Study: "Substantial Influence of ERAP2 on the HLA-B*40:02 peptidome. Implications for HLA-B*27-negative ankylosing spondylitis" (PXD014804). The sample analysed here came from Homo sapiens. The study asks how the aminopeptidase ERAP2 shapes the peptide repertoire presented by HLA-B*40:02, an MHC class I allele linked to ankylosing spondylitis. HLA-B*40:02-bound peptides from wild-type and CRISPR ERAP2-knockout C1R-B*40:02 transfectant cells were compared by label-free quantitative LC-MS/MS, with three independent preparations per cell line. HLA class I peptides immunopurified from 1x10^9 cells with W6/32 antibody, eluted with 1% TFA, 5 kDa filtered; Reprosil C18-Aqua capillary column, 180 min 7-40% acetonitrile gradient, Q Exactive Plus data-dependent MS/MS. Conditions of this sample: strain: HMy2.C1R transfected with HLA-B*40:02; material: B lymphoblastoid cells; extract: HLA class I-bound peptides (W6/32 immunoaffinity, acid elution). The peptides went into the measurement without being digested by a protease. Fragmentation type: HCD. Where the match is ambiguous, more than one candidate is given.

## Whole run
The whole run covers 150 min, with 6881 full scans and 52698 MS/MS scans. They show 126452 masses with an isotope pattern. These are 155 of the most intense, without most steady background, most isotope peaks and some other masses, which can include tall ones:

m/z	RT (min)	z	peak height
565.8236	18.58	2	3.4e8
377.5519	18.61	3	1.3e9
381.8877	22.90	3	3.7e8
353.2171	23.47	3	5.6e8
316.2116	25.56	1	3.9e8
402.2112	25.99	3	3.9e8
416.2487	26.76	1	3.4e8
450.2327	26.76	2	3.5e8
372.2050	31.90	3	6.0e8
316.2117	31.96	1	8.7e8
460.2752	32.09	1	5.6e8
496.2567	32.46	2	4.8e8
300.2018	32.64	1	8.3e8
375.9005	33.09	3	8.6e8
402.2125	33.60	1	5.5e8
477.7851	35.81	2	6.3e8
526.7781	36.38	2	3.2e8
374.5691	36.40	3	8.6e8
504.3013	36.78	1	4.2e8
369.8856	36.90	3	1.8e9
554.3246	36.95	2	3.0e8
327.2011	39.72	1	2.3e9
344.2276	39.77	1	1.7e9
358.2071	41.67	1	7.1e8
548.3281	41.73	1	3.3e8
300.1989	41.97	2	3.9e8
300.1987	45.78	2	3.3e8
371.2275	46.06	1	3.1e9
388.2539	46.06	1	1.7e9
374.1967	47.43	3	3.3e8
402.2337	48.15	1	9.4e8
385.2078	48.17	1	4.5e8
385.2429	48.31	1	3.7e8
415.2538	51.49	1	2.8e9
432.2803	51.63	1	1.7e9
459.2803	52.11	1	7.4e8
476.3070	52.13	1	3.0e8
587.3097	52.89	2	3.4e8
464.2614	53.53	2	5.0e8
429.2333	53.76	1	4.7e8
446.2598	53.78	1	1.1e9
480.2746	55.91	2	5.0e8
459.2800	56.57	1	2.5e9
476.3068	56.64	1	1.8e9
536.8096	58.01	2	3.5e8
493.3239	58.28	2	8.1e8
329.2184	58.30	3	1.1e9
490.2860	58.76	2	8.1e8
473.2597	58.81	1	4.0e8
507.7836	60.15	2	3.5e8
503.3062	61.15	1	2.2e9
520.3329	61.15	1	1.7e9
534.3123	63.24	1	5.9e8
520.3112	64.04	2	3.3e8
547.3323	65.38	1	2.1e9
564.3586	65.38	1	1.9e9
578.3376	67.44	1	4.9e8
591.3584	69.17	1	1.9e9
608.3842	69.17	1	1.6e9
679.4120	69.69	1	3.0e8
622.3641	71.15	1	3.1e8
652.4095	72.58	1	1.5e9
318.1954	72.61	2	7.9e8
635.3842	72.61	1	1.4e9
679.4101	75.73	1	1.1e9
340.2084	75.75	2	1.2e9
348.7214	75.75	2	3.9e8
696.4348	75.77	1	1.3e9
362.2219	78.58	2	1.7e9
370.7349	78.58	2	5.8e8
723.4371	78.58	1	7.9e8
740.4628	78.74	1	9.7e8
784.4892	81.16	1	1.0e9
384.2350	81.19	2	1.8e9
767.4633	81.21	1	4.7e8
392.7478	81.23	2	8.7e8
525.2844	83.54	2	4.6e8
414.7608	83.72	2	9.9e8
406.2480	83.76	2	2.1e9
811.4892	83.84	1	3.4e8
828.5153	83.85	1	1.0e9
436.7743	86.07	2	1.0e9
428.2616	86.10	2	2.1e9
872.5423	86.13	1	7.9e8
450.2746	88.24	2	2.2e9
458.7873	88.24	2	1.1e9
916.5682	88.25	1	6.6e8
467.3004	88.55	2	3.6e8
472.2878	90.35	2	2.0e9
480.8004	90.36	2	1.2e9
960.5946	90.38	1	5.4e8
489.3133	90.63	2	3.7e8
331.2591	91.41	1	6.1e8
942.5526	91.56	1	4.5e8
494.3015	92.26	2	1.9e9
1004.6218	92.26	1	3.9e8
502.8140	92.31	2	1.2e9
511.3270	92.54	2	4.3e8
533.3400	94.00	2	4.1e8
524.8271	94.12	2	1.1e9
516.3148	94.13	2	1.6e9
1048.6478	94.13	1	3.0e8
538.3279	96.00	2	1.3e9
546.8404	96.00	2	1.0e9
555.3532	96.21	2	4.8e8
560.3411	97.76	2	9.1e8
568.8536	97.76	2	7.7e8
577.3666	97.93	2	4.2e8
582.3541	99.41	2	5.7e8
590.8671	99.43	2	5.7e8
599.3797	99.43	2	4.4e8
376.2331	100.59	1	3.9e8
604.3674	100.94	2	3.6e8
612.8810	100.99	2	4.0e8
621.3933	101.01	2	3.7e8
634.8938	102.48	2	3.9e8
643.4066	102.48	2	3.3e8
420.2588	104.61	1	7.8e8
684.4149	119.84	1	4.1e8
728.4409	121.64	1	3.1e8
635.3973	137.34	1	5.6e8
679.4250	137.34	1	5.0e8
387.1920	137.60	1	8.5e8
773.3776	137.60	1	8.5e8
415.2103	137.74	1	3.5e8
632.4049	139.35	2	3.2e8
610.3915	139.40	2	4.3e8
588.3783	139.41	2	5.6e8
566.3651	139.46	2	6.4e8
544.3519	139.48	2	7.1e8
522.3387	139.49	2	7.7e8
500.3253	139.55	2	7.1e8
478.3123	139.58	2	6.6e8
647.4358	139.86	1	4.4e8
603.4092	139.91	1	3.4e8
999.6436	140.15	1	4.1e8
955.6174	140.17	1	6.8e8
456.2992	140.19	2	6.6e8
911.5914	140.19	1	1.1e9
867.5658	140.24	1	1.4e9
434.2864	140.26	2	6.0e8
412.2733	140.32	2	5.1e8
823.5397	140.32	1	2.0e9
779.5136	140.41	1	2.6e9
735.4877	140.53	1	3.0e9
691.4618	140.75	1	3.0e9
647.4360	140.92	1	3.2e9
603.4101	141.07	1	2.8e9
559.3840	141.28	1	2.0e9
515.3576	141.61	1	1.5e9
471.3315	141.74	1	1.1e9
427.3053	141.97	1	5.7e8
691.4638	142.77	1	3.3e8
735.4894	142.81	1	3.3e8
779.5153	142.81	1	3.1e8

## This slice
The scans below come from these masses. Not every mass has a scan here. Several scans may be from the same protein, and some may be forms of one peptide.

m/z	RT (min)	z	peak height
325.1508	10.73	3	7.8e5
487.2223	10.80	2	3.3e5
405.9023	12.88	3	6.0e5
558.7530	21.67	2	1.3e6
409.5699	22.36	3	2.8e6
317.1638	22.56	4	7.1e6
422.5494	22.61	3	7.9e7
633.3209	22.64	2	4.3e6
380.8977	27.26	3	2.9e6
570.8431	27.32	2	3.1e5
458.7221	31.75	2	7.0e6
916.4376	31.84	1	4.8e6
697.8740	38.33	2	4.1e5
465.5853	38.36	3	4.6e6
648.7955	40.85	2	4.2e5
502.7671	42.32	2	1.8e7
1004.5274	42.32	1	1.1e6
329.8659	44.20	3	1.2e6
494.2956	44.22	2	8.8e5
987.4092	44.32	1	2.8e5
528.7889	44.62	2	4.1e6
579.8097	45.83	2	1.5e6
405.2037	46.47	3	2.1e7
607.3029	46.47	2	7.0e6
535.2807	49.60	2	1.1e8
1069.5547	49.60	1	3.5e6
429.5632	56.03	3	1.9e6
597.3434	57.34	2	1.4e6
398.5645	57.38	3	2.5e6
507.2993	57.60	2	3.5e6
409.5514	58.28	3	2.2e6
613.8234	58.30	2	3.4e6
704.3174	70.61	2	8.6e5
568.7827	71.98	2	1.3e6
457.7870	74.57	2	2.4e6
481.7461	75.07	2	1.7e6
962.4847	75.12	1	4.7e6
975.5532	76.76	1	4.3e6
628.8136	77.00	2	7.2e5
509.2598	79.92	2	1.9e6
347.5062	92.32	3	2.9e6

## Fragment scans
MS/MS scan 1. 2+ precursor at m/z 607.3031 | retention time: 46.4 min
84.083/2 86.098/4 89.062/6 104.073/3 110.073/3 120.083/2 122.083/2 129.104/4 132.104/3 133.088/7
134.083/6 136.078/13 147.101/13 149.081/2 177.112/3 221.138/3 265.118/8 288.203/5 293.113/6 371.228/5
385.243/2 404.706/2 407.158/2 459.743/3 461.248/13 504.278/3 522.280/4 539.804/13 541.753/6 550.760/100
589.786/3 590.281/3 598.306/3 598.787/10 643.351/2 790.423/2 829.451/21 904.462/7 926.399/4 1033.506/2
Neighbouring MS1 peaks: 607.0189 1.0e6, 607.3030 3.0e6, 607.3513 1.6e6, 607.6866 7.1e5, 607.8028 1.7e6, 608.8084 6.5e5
Peak identities: [(132.104, "y1"), (288.203, "y2"), (504.278, "y4"), (461.248, "y7^2"), (293.113, "b2"), (407.158, "b3"), (926.399, "b7"), (541.753, "b8^2"), (643.351, "y5-NH3"), (790.423, "y6-NH3"), (904.462, "y7-NH3"), (1033.506, "y8-NH3"), (265.118, "a2"), (598.787, "parent-NH3^2"), (86.098, "L/I immonium"), (120.083, "F immonium"), (136.078, "Y immonium")]
Hits:
  YENFRSERL - confident

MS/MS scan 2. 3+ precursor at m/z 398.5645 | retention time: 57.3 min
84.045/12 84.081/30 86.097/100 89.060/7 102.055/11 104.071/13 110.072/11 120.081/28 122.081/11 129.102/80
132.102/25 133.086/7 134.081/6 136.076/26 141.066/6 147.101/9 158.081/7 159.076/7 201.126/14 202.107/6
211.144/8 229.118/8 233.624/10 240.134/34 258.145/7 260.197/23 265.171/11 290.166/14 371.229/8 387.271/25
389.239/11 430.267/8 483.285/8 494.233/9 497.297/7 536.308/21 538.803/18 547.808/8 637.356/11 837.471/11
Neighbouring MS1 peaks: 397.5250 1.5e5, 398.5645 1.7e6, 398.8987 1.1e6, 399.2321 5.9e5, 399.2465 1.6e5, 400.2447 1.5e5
Peak identities: [(132.102, "y1"), (260.197, "y2"), (389.239, "y3"), (536.308, "y4"), (637.356, "y5"), (837.471, "y7"), (483.285, "y8^2"), (547.808, "y9^2"), (229.118, "b2"), (371.229, "y3-H2O"), (538.803, "y9-H2O^2"), (201.126, "a2"), (240.134, "internal-EK-H2O"), (258.145, "internal-EK"), (430.267, "internal-KSLT"), (84.045, "E-H2O immonium"), (84.081, "K-NH3 immonium"), (86.097, "L/I immonium"), (102.055, "E immonium"), (120.081, "F immonium")]
Hits:
  VEKSLTFEKL - confident

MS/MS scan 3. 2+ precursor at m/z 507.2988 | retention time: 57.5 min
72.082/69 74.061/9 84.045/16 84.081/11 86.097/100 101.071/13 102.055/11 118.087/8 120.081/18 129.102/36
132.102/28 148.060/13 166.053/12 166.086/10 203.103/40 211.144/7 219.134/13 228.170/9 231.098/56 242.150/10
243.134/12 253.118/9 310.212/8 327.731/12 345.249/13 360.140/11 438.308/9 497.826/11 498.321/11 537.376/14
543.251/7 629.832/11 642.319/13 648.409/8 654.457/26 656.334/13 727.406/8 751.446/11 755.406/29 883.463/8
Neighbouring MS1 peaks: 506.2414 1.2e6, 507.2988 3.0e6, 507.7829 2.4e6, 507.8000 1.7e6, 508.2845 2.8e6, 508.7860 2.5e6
Peak identities: [(118.087, "y1"), (345.249, "y3"), (654.457, "y6"), (327.731, "y6^2"), (231.098, "b2"), (360.140, "b3"), (74.061, "a1"), (203.103, "a2"), (211.144, "internal-PI"), (228.170, "internal-VK"), (310.212, "internal-PIV"), (438.308, "internal-PIVK"), (537.376, "internal-PIVKV"), (72.082, "V immonium"), (84.045, "E-H2O immonium"), (84.081, "K-NH3 immonium"), (86.097, "L/I immonium"), (102.055, "E immonium")]
Hits:
  TEEPIVKVV - confident

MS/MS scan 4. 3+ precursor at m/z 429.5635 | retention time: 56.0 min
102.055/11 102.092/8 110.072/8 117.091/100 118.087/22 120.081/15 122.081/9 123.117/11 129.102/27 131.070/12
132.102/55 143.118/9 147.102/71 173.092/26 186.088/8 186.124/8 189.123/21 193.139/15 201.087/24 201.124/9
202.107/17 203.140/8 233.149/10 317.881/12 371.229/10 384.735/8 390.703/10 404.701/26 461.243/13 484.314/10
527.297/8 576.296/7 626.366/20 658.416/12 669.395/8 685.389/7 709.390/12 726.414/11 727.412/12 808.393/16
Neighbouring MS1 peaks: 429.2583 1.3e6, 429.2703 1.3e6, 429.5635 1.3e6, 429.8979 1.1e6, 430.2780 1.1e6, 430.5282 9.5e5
Peak identities: [(118.087, "y1"), (371.229, "b3"), (808.393, "b7"), (404.701, "b7^2"), (461.243, "b8^2"), (201.124, "y2-H2O"), (576.296, "b10-H2O^2"), (102.055, "E immonium"), (110.072, "H immonium"), (120.081, "F immonium")]
Hits:
  KEIENGHIFTV - probable

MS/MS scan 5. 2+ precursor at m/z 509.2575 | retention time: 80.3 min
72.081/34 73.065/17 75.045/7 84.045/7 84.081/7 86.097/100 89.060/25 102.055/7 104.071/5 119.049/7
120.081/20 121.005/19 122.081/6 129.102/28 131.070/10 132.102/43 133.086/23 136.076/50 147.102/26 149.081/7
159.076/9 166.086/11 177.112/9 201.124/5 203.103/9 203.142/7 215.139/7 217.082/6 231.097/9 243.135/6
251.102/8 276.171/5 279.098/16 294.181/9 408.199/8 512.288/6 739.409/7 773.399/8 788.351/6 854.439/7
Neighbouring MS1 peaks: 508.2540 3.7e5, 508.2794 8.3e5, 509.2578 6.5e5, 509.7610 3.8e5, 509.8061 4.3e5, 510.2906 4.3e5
Peak identities: [(166.086, "y1"), (294.181, "y2"), (512.288, "y4"), (739.409, "y6"), (854.439, "y7"), (279.098, "b2"), (276.171, "y2-H2O"), (251.102, "a2"), (72.081, "V immonium"), (84.045, "Q-NH3 immonium"), (84.081, "K-NH3 immonium"), (120.081, "F immonium"), (136.076, "Y immonium")]
Hits:
  YDVQAFKF - confident

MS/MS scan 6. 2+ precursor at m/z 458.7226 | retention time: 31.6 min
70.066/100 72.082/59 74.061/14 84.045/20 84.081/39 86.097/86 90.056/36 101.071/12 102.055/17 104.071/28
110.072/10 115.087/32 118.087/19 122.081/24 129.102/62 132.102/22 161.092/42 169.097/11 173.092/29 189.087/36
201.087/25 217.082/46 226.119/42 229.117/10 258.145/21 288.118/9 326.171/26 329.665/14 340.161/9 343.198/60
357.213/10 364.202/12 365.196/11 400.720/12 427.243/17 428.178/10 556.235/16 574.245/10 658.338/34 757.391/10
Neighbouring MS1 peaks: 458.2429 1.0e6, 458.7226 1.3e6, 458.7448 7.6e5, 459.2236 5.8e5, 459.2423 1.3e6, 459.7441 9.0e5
Peak identities: [(118.087, "y1"), (343.198, "y3"), (217.082, "b2"), (288.118, "b3"), (574.245, "b6"), (229.117, "y2-NH3"), (326.171, "y3-NH3"), (428.178, "b5-H2O"), (556.235, "b6-H2O"), (189.087, "a2"), (70.066, "P immonium"), (72.082, "V immonium"), (74.061, "T immonium"), (84.045, "E-H2O immonium"), (101.071, "Q immonium"), (102.055, "E immonium")]
Hits:
  SEAGTQPQV - confident

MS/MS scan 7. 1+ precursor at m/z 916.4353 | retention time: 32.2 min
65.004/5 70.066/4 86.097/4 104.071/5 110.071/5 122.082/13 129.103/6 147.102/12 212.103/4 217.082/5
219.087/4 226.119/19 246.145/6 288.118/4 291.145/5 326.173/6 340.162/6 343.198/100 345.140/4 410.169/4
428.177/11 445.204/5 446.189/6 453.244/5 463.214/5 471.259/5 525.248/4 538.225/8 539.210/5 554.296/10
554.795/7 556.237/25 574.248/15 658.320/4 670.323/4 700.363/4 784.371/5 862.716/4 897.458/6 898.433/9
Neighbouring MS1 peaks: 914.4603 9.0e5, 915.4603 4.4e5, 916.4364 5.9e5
Same neutral mass as scan 6, at another charge. Recurring here: scan 6's b2, b3, b6 and y3.
Peak identities: [(246.145, "y2"), (343.198, "y3"), (471.259, "y4"), (700.363, "y7"), (217.082, "b2"), (288.118, "b3"), (345.140, "b4"), (446.189, "b5"), (574.248, "b6"), (453.244, "y4-H2O"), (554.296, "y5-H2O"), (428.177, "b5-H2O"), (556.237, "b6-H2O"), (898.433, "parent-H2O"), (226.119, "internal-QP"), (70.066, "P immonium")]
Hits:
  SEAGTQPQV - probable

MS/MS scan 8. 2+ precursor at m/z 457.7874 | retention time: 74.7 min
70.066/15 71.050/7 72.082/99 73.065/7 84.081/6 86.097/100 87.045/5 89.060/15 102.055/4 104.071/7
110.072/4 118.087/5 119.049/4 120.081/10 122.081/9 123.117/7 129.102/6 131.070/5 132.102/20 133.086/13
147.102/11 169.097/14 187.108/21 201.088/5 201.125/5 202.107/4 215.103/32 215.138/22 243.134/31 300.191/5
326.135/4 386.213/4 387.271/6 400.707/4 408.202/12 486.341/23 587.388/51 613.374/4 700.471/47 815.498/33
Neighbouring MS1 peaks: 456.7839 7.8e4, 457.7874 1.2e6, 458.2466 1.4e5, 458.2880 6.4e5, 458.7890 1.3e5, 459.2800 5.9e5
Peak identities: [(132.102, "y1"), (387.271, "y3"), (486.341, "y4"), (587.388, "y5"), (700.471, "y6"), (815.498, "y7"), (215.103, "b2"), (187.108, "a2"), (300.191, "a3"), (201.125, "internal-TV"), (215.138, "internal-LT"), (72.082, "V immonium"), (86.097, "L/I immonium")]
Hits:
  VDLTVRVL - confident

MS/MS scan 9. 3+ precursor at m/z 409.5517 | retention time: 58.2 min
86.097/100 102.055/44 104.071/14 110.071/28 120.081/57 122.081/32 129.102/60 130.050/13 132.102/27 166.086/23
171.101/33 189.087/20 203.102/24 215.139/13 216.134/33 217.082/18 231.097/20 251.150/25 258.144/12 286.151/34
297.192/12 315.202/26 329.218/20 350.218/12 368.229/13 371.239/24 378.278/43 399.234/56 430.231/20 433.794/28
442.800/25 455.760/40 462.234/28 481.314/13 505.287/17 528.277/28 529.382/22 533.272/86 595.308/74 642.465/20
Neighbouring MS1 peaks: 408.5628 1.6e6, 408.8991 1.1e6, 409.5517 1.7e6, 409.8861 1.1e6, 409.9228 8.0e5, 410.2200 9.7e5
Peak identities: [(166.086, "y1"), (595.308, "y5"), (258.144, "b2"), (462.234, "b4"), (533.272, "b5"), (297.192, "internal-VSK-H2O"), (315.202, "internal-VSK"), (430.231, "internal-SKVD"), (102.055, "E immonium"), (120.081, "F immonium")]
Hits:
  KEFGAVSKVDF - confident
Apparently also in the isolation window: RELESQLHVL (3+, m/z 408.56): y1 132.102, b2 286.151, y3 368.229, b3 399.234, y4 481.314, b4 528.277

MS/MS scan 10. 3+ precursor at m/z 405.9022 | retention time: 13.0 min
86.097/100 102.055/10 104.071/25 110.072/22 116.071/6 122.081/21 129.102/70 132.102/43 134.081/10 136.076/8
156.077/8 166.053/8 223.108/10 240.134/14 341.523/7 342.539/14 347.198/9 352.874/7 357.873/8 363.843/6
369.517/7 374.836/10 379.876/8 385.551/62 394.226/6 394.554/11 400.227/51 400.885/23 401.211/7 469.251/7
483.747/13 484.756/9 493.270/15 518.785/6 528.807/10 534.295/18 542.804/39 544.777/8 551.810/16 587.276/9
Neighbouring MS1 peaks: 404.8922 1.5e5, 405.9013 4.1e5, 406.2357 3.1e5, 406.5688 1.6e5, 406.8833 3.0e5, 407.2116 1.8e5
Peak identities: [(132.102, "y1"), (542.804, "b9^2"), (240.134, "b2-H2O"), (534.295, "b9-NH3^2"), (400.227, "parent-NH3^3"), (86.097, "L/I immonium"), (102.055, "E immonium")]
Hits:
  KEKSPKEEKL - possible

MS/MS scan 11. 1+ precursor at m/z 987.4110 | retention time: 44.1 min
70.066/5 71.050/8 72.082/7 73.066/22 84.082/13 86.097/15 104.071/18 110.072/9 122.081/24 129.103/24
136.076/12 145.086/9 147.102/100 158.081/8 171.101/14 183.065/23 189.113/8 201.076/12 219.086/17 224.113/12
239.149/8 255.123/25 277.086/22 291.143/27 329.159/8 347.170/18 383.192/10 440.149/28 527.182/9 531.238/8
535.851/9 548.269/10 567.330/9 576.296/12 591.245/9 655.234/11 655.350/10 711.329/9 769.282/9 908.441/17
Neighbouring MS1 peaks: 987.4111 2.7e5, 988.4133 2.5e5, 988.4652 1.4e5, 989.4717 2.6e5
Peak identities: [(548.269, "y6"), (711.329, "y7"), (277.086, "b2"), (440.149, "b3"), (527.182, "b4"), (655.234, "b6"), (769.282, "b7"), (531.238, "y6-NH3"), (591.245, "b6-CH4SO"), (86.097, "L/I immonium"), (136.076, "Y immonium")]
Hits:
  M(ox)EYSGANSI - confident

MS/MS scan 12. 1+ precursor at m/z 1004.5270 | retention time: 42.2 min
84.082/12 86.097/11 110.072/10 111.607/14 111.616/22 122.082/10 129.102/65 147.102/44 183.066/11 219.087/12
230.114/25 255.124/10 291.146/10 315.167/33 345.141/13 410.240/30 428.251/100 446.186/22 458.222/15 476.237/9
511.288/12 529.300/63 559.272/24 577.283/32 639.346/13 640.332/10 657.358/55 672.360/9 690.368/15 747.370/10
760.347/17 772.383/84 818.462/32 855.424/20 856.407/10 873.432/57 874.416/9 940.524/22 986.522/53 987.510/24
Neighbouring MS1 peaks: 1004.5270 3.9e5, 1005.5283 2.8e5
Peak identities: [(476.237, "y4"), (577.283, "y5"), (690.368, "y6"), (818.462, "y7"), (315.167, "b3"), (428.251, "b4"), (529.300, "b5"), (657.358, "b6"), (772.383, "b7"), (873.432, "b8"), (458.222, "y4-H2O"), (559.272, "y5-H2O"), (672.360, "y6-H2O"), (410.240, "b4-H2O"), (511.288, "b5-H2O"), (639.346, "b6-H2O"), (640.332, "b6-NH3"), (855.424, "b8-H2O"), (856.407, "b8-NH3"), (986.522, "parent-H2O"), (987.510, "parent-NH3"), (230.114, "internal-TQ"), (345.141, "internal-TQD"), (446.186, "internal-TQDT"), (84.082, "K-NH3 immonium"), (86.097, "L/I immonium")]
Hits:
  GEKITQDTL - confident

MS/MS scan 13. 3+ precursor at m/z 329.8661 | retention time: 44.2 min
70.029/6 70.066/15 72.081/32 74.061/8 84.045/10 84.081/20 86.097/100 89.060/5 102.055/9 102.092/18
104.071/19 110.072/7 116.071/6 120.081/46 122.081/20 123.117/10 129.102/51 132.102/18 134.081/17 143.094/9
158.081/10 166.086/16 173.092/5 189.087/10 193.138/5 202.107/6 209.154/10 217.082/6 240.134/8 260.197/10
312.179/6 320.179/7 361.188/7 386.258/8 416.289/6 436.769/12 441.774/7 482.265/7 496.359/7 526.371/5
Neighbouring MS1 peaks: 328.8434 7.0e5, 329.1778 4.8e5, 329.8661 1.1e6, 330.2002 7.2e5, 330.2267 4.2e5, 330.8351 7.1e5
Peak identities: [(132.102, "y1"), (260.197, "y2"), (416.289, "y4"), (386.258, "y7^2"), (217.082, "b2"), (173.092, "b3^2"), (441.774, "y8-H2O^2"), (189.087, "a2"), (72.081, "V immonium"), (84.045, "E-H2O immonium"), (84.081, "K-NH3 immonium"), (86.097, "L/I immonium"), (102.055, "E immonium")]
Hits:
  SEKLNGVKL - confident

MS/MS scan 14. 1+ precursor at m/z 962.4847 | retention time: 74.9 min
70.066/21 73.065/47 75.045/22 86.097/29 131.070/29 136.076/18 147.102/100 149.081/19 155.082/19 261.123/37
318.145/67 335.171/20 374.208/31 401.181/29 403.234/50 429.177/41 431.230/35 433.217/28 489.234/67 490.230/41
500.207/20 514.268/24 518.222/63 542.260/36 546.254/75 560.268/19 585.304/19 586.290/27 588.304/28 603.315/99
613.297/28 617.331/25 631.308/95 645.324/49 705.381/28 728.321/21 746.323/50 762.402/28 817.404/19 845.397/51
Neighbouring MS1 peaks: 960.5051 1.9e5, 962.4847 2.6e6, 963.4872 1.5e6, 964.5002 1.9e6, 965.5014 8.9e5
Peak identities: [(705.381, "y6"), (762.402, "y7"), (518.222, "b5"), (631.308, "b6"), (845.397, "b8"), (500.207, "b5-H2O"), (613.297, "b6-H2O"), (728.321, "b7-H2O"), (490.230, "a5"), (603.315, "a6"), (817.404, "a8"), (318.145, "internal-GPY"), (374.208, "internal-PYI"), (431.230, "internal-GPYI"), (489.234, "internal-PYID"), (588.304, "internal-PYIDV"), (70.066, "P immonium"), (86.097, "L/I immonium"), (136.076, "Y immonium")]
Hits:
  AEGPYIDVV - confident

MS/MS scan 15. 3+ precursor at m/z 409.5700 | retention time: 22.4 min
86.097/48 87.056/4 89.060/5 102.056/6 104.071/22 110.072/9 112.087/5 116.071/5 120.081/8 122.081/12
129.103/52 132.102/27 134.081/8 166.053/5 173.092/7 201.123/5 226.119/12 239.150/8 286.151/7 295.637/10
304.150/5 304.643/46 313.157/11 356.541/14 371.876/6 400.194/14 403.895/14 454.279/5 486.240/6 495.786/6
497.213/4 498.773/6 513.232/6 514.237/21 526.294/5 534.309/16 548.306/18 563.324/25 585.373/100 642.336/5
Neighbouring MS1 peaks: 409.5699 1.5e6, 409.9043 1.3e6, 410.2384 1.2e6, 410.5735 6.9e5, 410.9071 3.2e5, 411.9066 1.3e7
Peak identities: [(132.102, "y1"), (585.373, "y5"), (286.151, "b2"), (400.194, "b3"), (514.237, "b4"), (642.336, "b5"), (498.773, "b8^2"), (548.306, "b9^2"), (497.213, "b4-NH3"), (313.157, "b5-NH3^2"), (486.240, "a4"), (403.895, "parent-NH3^3"), (201.123, "internal-TV"), (454.279, "internal-PRTV"), (86.097, "L/I immonium"), (87.056, "N immonium"), (102.056, "E immonium"), (112.087, "R-NH3 immonium")]
Hits:
  RENNKPRTVL - confident

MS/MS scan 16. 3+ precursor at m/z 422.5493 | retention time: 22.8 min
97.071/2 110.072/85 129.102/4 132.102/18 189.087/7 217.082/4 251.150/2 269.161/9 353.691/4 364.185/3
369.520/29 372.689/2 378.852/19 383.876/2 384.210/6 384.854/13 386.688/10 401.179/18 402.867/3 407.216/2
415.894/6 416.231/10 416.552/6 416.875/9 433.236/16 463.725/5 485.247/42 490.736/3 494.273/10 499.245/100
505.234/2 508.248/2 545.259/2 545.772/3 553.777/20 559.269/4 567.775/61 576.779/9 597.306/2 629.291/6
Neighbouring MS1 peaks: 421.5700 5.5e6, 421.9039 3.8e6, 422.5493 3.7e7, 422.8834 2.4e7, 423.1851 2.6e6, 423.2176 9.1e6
Peak identities: [(132.102, "y1"), (269.161, "y2"), (494.273, "y5"), (433.236, "y8^2"), (401.179, "b3"), (386.688, "b6^2"), (463.725, "b8^2"), (499.245, "b9^2"), (567.775, "b10^2"), (251.150, "y2-H2O"), (490.736, "b9-NH3^2"), (416.552, "parent-H2O^3"), (416.875, "parent-NH3^3"), (110.072, "H immonium")]
Hits:
  REDSQRPGAHL - confident

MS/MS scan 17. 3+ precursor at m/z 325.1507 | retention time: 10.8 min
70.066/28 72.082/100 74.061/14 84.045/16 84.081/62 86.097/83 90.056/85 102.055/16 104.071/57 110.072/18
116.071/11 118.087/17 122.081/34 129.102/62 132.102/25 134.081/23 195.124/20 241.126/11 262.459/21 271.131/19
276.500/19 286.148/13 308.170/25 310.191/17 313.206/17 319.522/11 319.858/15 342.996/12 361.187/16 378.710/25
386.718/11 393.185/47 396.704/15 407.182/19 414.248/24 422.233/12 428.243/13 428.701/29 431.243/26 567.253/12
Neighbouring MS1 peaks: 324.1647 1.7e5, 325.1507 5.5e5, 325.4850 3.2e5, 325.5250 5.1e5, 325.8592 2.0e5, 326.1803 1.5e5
Peak identities: [(90.056, "y1"), (567.253, "b5"), (407.182, "b7^2"), (72.082, "V immonium"), (84.045, "E-H2O immonium"), (84.081, "K-NH3 immonium"), (102.055, "E immonium"), (110.072, "H immonium")]
Hits:
  GEHDKM(ox)VAA - probable

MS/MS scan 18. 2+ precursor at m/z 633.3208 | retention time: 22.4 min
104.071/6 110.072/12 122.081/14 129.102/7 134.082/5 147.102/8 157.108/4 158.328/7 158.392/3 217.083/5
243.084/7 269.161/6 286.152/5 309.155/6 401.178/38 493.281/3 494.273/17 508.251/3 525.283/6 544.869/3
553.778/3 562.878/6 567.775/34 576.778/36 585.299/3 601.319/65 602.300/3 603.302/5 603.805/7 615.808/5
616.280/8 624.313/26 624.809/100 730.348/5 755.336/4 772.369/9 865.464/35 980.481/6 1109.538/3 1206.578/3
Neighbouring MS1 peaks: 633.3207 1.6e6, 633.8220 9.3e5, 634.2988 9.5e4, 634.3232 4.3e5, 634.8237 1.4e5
The same neutral mass as scan 16, in a different charge state and at about the same time. The peaks in common include scan 16's b3, b10^2, y2 and y5.
Peak identities: [(269.161, "y2"), (494.273, "y5"), (865.464, "y8"), (980.481, "y9"), (1109.538, "y10"), (286.152, "b2"), (401.178, "b3"), (772.369, "b6"), (567.775, "b10^2"), (755.336, "b6-NH3"), (624.313, "parent-H2O^2"), (624.809, "parent-NH3^2"), (110.072, "H immonium")]
Hits:
  REDSQRPGAHL - confident

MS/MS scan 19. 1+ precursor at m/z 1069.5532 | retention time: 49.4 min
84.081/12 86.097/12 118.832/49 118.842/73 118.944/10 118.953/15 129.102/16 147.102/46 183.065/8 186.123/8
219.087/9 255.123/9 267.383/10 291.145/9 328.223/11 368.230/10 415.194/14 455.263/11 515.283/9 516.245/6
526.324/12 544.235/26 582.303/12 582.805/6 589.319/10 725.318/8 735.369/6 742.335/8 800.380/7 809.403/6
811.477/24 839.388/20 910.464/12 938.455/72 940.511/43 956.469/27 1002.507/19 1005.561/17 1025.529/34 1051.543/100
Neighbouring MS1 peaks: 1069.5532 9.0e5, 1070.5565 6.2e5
Peak identities: [(328.223, "y3"), (526.324, "y5"), (940.511, "y8"), (415.194, "b3"), (544.235, "b4"), (742.335, "b6"), (839.388, "b7"), (938.455, "b8"), (910.464, "a8"), (1051.543, "parent-H2O"), (86.097, "L/I immonium")]
Hits:
  EEREPTPVL - probable
  DEKEISHVL - unlikely

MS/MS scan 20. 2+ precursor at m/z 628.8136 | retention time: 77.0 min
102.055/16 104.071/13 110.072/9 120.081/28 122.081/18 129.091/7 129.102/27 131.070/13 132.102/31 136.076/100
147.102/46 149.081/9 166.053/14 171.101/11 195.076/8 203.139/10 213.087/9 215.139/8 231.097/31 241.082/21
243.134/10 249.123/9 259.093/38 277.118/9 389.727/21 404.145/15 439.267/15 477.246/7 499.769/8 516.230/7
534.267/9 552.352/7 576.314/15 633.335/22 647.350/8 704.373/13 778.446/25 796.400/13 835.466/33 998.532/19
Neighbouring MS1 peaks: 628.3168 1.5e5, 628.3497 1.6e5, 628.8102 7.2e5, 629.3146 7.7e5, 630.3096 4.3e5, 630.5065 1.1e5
Peak identities: [(132.102, "y1"), (203.139, "y2"), (439.267, "y4"), (552.352, "y5"), (778.446, "y7"), (389.727, "y7^2"), (835.466, "y8"), (998.532, "y9"), (499.769, "y9^2"), (259.093, "b2"), (241.082, "b2-H2O"), (404.145, "b3-H2O"), (102.055, "a1"), (231.097, "a2"), (215.139, "internal-EL-CO"), (243.134, "internal-EL"), (477.246, "internal-PELH"), (576.314, "internal-PELHV"), (647.350, "internal-PELHVA"), (110.072, "H immonium"), (136.076, "Y immonium")]
Hits:
  EEYGPELHVAL - confident

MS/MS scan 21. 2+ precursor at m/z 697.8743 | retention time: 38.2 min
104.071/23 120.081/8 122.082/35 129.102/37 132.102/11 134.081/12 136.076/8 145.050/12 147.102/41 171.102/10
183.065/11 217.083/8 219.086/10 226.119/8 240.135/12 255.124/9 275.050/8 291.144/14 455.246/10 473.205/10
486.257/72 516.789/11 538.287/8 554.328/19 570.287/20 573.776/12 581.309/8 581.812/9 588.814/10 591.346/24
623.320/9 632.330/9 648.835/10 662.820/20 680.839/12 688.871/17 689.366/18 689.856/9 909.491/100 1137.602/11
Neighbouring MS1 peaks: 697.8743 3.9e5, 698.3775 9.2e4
Peak identities: [(132.102, "y1"), (909.491, "y9"), (455.246, "y9^2"), (1137.602, "y11"), (486.257, "b4"), (516.789, "b9^2"), (588.814, "b11^2"), (632.330, "b12^2"), (581.309, "y6-H2O"), (240.135, "b2-H2O"), (623.320, "b12-H2O^2"), (688.871, "parent-H2O^2"), (689.366, "parent-NH3^2")]
Hits:
  KELDPRGVHGSSL - probable

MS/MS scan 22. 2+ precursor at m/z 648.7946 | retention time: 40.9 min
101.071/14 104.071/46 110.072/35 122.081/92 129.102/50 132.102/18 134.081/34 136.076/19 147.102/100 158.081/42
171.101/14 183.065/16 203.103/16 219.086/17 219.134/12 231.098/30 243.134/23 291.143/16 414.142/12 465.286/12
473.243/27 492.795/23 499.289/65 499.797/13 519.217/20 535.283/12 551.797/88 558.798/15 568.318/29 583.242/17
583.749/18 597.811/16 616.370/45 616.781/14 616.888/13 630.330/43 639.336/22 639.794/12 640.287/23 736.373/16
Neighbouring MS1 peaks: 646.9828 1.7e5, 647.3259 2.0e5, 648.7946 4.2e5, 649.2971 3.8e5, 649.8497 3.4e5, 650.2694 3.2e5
Peak identities: [(132.102, "y1"), (736.373, "y6"), (414.142, "b3"), (519.217, "b8^2"), (583.242, "b9^2"), (243.134, "y2-NH3"), (639.794, "parent-H2O^2"), (640.287, "parent-NH3^2"), (101.071, "Q immonium"), (110.072, "H immonium"), (583.749, "b9^2 13C")]
Hits:
  M(ox)EHFPNHQQL - probable

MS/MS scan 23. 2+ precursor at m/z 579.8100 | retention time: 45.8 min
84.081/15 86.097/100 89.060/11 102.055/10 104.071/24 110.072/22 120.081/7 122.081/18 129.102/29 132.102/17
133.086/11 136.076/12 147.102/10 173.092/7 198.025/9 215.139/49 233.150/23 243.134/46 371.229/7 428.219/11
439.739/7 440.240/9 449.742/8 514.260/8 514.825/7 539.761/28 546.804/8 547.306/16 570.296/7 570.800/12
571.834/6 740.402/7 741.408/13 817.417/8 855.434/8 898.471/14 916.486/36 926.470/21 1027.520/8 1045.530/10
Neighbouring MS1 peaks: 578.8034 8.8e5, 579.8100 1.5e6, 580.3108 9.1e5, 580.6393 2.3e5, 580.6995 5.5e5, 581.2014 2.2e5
Peak identities: [(132.102, "y1"), (233.150, "y2"), (817.417, "y7"), (916.486, "y8"), (1045.530, "y9"), (243.134, "b2"), (855.434, "b7"), (428.219, "b7^2"), (926.470, "b8"), (1027.520, "b9"), (514.260, "b9^2"), (898.471, "y8-H2O"), (449.742, "y8-H2O^2"), (215.139, "a2"), (570.800, "parent-H2O^2"), (173.092, "internal-AT"), (86.097, "L/I immonium"), (102.055, "E immonium")]
Hits:
  IEVERNNATL - confident

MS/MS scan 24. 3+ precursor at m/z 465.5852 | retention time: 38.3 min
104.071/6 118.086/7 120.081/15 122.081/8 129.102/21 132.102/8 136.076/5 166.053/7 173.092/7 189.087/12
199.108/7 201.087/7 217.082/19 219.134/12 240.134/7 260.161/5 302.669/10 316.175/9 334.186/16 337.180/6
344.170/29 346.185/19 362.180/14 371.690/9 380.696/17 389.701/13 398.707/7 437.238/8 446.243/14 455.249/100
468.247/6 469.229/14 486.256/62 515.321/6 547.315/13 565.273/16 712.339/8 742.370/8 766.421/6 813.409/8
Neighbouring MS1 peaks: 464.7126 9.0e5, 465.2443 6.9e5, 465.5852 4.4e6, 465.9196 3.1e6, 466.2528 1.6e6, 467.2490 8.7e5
Same neutral mass as scan 21, in a different charge state and at about the same time. Recurring here: scan 21's b4, y1 and y9^2.
Peak identities: [(132.102, "y1"), (219.134, "y2"), (455.249, "y9^2"), (486.256, "b4"), (446.243, "y9-H2O^2"), (240.134, "b2-H2O"), (468.247, "b4-H2O"), (469.229, "b4-NH3")]
Hits:
  KELDPRGVHGSSL - probable

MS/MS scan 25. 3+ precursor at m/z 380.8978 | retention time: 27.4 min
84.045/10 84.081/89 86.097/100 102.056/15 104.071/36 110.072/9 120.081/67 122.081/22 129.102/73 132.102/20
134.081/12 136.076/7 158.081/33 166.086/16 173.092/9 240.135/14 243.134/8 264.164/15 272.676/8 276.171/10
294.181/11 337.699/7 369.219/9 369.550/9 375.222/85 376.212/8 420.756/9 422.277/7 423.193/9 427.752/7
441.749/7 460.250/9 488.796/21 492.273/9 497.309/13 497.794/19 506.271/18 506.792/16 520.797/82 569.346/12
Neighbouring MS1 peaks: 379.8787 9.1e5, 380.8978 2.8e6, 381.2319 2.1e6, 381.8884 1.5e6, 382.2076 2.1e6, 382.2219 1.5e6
Peak identities: [(166.086, "y1"), (294.181, "y2"), (422.277, "y3"), (569.346, "y4"), (506.792, "y8^2"), (276.171, "y2-H2O"), (497.794, "y8-H2O^2"), (240.135, "b2-H2O"), (375.222, "parent-NH3^3"), (84.045, "E-H2O immonium"), (84.081, "K-NH3 immonium"), (102.056, "E immonium"), (120.081, "F immonium")]
Hits:
  KEKSVFKKF - confident

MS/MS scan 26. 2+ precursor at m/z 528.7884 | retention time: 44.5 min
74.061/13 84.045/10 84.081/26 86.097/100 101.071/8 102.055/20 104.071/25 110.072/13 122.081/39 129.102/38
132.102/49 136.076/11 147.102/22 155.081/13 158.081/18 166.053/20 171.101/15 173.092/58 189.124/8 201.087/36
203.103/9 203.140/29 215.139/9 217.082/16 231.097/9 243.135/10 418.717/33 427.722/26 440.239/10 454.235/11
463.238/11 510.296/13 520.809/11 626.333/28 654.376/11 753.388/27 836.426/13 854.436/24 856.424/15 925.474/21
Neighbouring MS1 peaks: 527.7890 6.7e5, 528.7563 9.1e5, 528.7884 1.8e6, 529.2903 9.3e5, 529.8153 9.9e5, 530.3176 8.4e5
Peak identities: [(132.102, "y1"), (203.140, "y2"), (243.135, "b2"), (753.388, "b7"), (854.436, "b8"), (427.722, "b8^2"), (925.474, "b9"), (463.238, "b9^2"), (836.426, "b8-H2O"), (418.717, "b8-H2O^2"), (454.235, "b9-H2O^2"), (215.139, "a2"), (155.081, "internal-PG"), (173.092, "internal-TA"), (203.103, "internal-ET-CO"), (231.097, "internal-ET"), (74.061, "T immonium"), (84.045, "E-H2O immonium"), (86.097, "L/I immonium"), (102.055, "E immonium")]
Hits:
  LERAPGETAL - probable

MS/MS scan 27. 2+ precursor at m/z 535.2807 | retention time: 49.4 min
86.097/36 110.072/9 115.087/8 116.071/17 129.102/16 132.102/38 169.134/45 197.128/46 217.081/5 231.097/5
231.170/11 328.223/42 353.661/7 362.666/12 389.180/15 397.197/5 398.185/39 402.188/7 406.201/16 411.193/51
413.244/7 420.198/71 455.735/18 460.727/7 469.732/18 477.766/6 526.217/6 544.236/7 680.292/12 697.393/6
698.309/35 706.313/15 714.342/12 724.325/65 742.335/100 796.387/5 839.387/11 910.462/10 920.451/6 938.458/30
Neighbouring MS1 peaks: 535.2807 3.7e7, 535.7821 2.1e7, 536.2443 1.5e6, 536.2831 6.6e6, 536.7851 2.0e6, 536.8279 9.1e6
Peak identities: [(132.102, "y1"), (231.170, "y2"), (697.393, "y6"), (413.244, "y7^2"), (477.766, "y8^2"), (839.387, "b7"), (420.198, "b7^2"), (938.458, "b8"), (469.732, "b8^2"), (411.193, "b7-H2O^2"), (920.451, "b8-H2O"), (460.727, "b8-H2O^2"), (217.081, "a2"), (910.462, "a8"), (86.097, "L/I immonium"), (110.072, "H immonium")]
Hits:
  DEKEISHVL - probable

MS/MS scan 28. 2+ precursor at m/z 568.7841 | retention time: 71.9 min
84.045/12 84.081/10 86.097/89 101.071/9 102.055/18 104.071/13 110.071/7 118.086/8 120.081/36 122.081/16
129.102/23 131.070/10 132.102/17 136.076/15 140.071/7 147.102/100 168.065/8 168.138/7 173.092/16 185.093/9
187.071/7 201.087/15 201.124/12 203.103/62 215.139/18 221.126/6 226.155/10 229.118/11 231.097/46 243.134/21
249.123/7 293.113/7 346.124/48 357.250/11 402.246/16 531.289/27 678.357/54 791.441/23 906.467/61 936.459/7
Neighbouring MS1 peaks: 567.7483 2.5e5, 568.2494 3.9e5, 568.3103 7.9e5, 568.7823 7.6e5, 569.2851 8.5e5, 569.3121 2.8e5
Peak identities: [(132.102, "y1"), (402.246, "y3"), (531.289, "y4"), (678.357, "y5"), (791.441, "y6"), (906.467, "y7"), (231.097, "b2"), (346.124, "b3"), (203.103, "a2"), (201.124, "internal-DL-CO"), (229.118, "internal-DL"), (84.045, "E-H2O immonium"), (86.097, "L/I immonium"), (102.055, "E immonium"), (120.081, "F immonium")]
Hits:
  TEDLFENRL - confident

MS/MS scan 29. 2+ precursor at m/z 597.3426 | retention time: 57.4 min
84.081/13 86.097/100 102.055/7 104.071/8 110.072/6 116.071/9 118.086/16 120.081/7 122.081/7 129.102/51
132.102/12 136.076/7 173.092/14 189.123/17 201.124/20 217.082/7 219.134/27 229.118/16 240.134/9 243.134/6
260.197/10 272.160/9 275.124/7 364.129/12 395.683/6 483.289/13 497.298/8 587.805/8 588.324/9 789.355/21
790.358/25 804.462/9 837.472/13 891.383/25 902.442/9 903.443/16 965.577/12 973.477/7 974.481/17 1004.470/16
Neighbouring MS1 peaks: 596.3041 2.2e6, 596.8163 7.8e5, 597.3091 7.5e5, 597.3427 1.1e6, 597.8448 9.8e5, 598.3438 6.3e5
The same neutral mass as scan 2, in a different charge state and at about the same time. The peaks in common include scan 2's b2, y1, y2, y7 and y8^2.
Peak identities: [(132.102, "y1"), (260.197, "y2"), (837.472, "y7"), (483.289, "y8^2"), (229.118, "b2"), (201.124, "a2"), (84.081, "K-NH3 immonium"), (86.097, "L/I immonium"), (102.055, "E immonium"), (120.081, "F immonium")]
Hits:
  VEKSLTFEKL - probable

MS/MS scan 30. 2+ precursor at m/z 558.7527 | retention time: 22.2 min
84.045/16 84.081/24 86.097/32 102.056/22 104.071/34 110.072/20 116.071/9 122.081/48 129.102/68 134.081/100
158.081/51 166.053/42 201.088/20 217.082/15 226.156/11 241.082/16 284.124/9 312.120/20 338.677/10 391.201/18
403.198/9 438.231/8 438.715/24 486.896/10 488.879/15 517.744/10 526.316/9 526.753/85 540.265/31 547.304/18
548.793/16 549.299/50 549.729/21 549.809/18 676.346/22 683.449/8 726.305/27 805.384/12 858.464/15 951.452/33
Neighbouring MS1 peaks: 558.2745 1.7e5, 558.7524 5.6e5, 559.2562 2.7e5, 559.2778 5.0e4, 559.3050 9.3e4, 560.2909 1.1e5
Peak identities: [(166.053, "y1"), (391.201, "y3"), (547.304, "y4"), (676.346, "y5"), (338.677, "y5^2"), (805.384, "y6"), (403.198, "y6^2"), (438.715, "y7^2"), (241.082, "b2"), (312.120, "b3"), (726.305, "b6"), (951.452, "b8"), (84.045, "a1"), (284.124, "a3"), (526.753, "parent-CH4SO^2"), (84.081, "K-NH3 immonium"), (102.056, "E immonium")]
Hits:
  (pyro)-QEAEERPKM(ox) - confident

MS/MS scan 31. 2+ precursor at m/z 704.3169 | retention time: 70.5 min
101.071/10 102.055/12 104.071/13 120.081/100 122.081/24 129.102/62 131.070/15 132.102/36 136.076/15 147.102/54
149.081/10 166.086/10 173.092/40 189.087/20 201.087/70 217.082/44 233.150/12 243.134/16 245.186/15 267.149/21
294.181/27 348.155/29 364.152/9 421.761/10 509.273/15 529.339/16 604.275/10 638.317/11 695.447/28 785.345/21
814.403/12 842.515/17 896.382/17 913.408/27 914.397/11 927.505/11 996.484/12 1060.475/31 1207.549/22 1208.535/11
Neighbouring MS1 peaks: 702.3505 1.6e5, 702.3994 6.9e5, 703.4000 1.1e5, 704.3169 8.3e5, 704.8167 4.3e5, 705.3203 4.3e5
Peak identities: [(166.086, "y1"), (294.181, "y2"), (509.273, "y4"), (638.317, "y5"), (785.345, "y6"), (913.408, "y7"), (1060.475, "y8"), (1207.549, "y9"), (604.275, "y9^2"), (201.087, "b2"), (348.155, "b3"), (896.382, "y7-NH3"), (996.484, "y8-CH4SO"), (173.092, "a2"), (189.087, "internal-ES-CO"), (217.082, "internal-ES"), (101.071, "Q immonium"), (102.055, "E immonium"), (120.081, "F immonium")]
Hits:
  AEFFQM(ox)ESQKF - confident

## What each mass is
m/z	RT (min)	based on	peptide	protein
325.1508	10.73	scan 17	GEHDKM(ox)VAA	SHKBP1
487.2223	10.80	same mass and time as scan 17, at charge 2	GEHDKM(ox)VAA	SHKBP1
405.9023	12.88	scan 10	KEKSPKEEKL (uncertain)	ANKRD11, if the peptide is right
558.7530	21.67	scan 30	(pyro)-QEAEERPKM(ox)	HSPH1
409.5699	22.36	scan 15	RENNKPRTVL	PPP2R2A
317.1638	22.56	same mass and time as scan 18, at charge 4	REDSQRPGAHL	HNRNPA1 (or a close relative)
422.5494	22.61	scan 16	REDSQRPGAHL	HNRNPA1 (or a close relative)
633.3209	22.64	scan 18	REDSQRPGAHL	HNRNPA1 (or a close relative)
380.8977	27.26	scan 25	KEKSVFKKF	SMARCA5 (or a close relative)
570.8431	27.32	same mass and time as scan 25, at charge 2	KEKSVFKKF	SMARCA5 (or a close relative)
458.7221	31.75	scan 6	SEAGTQPQV	HSPH1
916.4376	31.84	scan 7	SEAGTQPQV	HSPH1
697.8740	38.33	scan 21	KELDPRGVHGSSL	SHKBP1
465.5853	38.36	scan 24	KELDPRGVHGSSL	SHKBP1
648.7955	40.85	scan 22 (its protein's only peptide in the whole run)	M(ox)EHFPNHQQL	ZYG11B (rests on one peptide)
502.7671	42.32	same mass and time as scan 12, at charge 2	GEKITQDTL	UTP15
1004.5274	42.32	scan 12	GEKITQDTL	UTP15
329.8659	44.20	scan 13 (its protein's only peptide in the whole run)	SEKLNGVKL	IFT52 (rests on one peptide)
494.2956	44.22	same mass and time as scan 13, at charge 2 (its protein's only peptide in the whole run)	SEKLNGVKL	IFT52 (rests on one peptide)
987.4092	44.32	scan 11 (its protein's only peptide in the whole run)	M(ox)EYSGANSI	BYSL (rests on one peptide)
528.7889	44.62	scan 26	LERAPGETAL	HECTD1
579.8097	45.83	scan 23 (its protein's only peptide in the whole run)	IEVERNNATL	CCDC88A (rests on one peptide)
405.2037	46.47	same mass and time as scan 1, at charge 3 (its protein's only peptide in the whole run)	YENFRSERL	SEPTIN2 (rests on one peptide)
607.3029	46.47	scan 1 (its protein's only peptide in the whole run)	YENFRSERL	SEPTIN2 (rests on one peptide)
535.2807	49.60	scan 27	DEKEISHVL	UTP15
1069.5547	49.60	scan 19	EEREPTPVL	TMPO
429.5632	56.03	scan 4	KEIENGHIFTV	CUL3
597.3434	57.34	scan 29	VEKSLTFEKL	SERPINB9
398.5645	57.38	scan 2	VEKSLTFEKL	SERPINB9
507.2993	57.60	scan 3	TEEPIVKVV	CUL3
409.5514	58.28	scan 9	KEFGAVSKVDF	UTP15
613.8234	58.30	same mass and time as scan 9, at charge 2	KEFGAVSKVDF	UTP15
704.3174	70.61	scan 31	AEFFQM(ox)ESQKF	CUL3
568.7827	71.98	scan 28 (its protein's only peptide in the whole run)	TEDLFENRL	LARP4B (rests on one peptide)
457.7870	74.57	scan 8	VDLTVRVL	CUL3
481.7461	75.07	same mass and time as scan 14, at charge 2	AEGPYIDVV	SNX14
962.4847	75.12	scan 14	AEGPYIDVV	SNX14
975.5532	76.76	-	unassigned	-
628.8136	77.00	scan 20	EEYGPELHVAL	SNX14
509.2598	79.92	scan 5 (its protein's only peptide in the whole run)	YDVQAFKF	UMPS (rests on one peptide)
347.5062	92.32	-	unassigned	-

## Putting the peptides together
- Scans 3, 4, 8 and 31: 4 peptides of Cullin-3 (CUL3, Q13618). These scans cover residues 214-224, 256-264, 501-508 and 651-661 of its 768 residues.
- Scans 6, 7 and 30: 2 peptides of Heat shock protein 105 kDa (HSPH1, Q92598). These scans cover residues 536-544 and 707-715 of its 858 residues.
- Scans 9, 12 and 27: 3 peptides of U3 small nucleolar RNA-associated protein 15 homolog (UTP15, Q8TED0). These scans cover residues 16-24, 36-46 and 414-422 of its 518 residues.
- Scans 14 and 20: 2 peptides of Sorting nexin-14 (SNX14, Q9Y5W7). These scans cover residues 224-234 and 423-431 of its 946 residues.
- Scans 17, 21 and 24: 2 peptides of SH3KBP1-binding protein 1 (SHKBP1, Q8TBC3). These scans cover residues 82-94 and 253-261 of its 707 residues.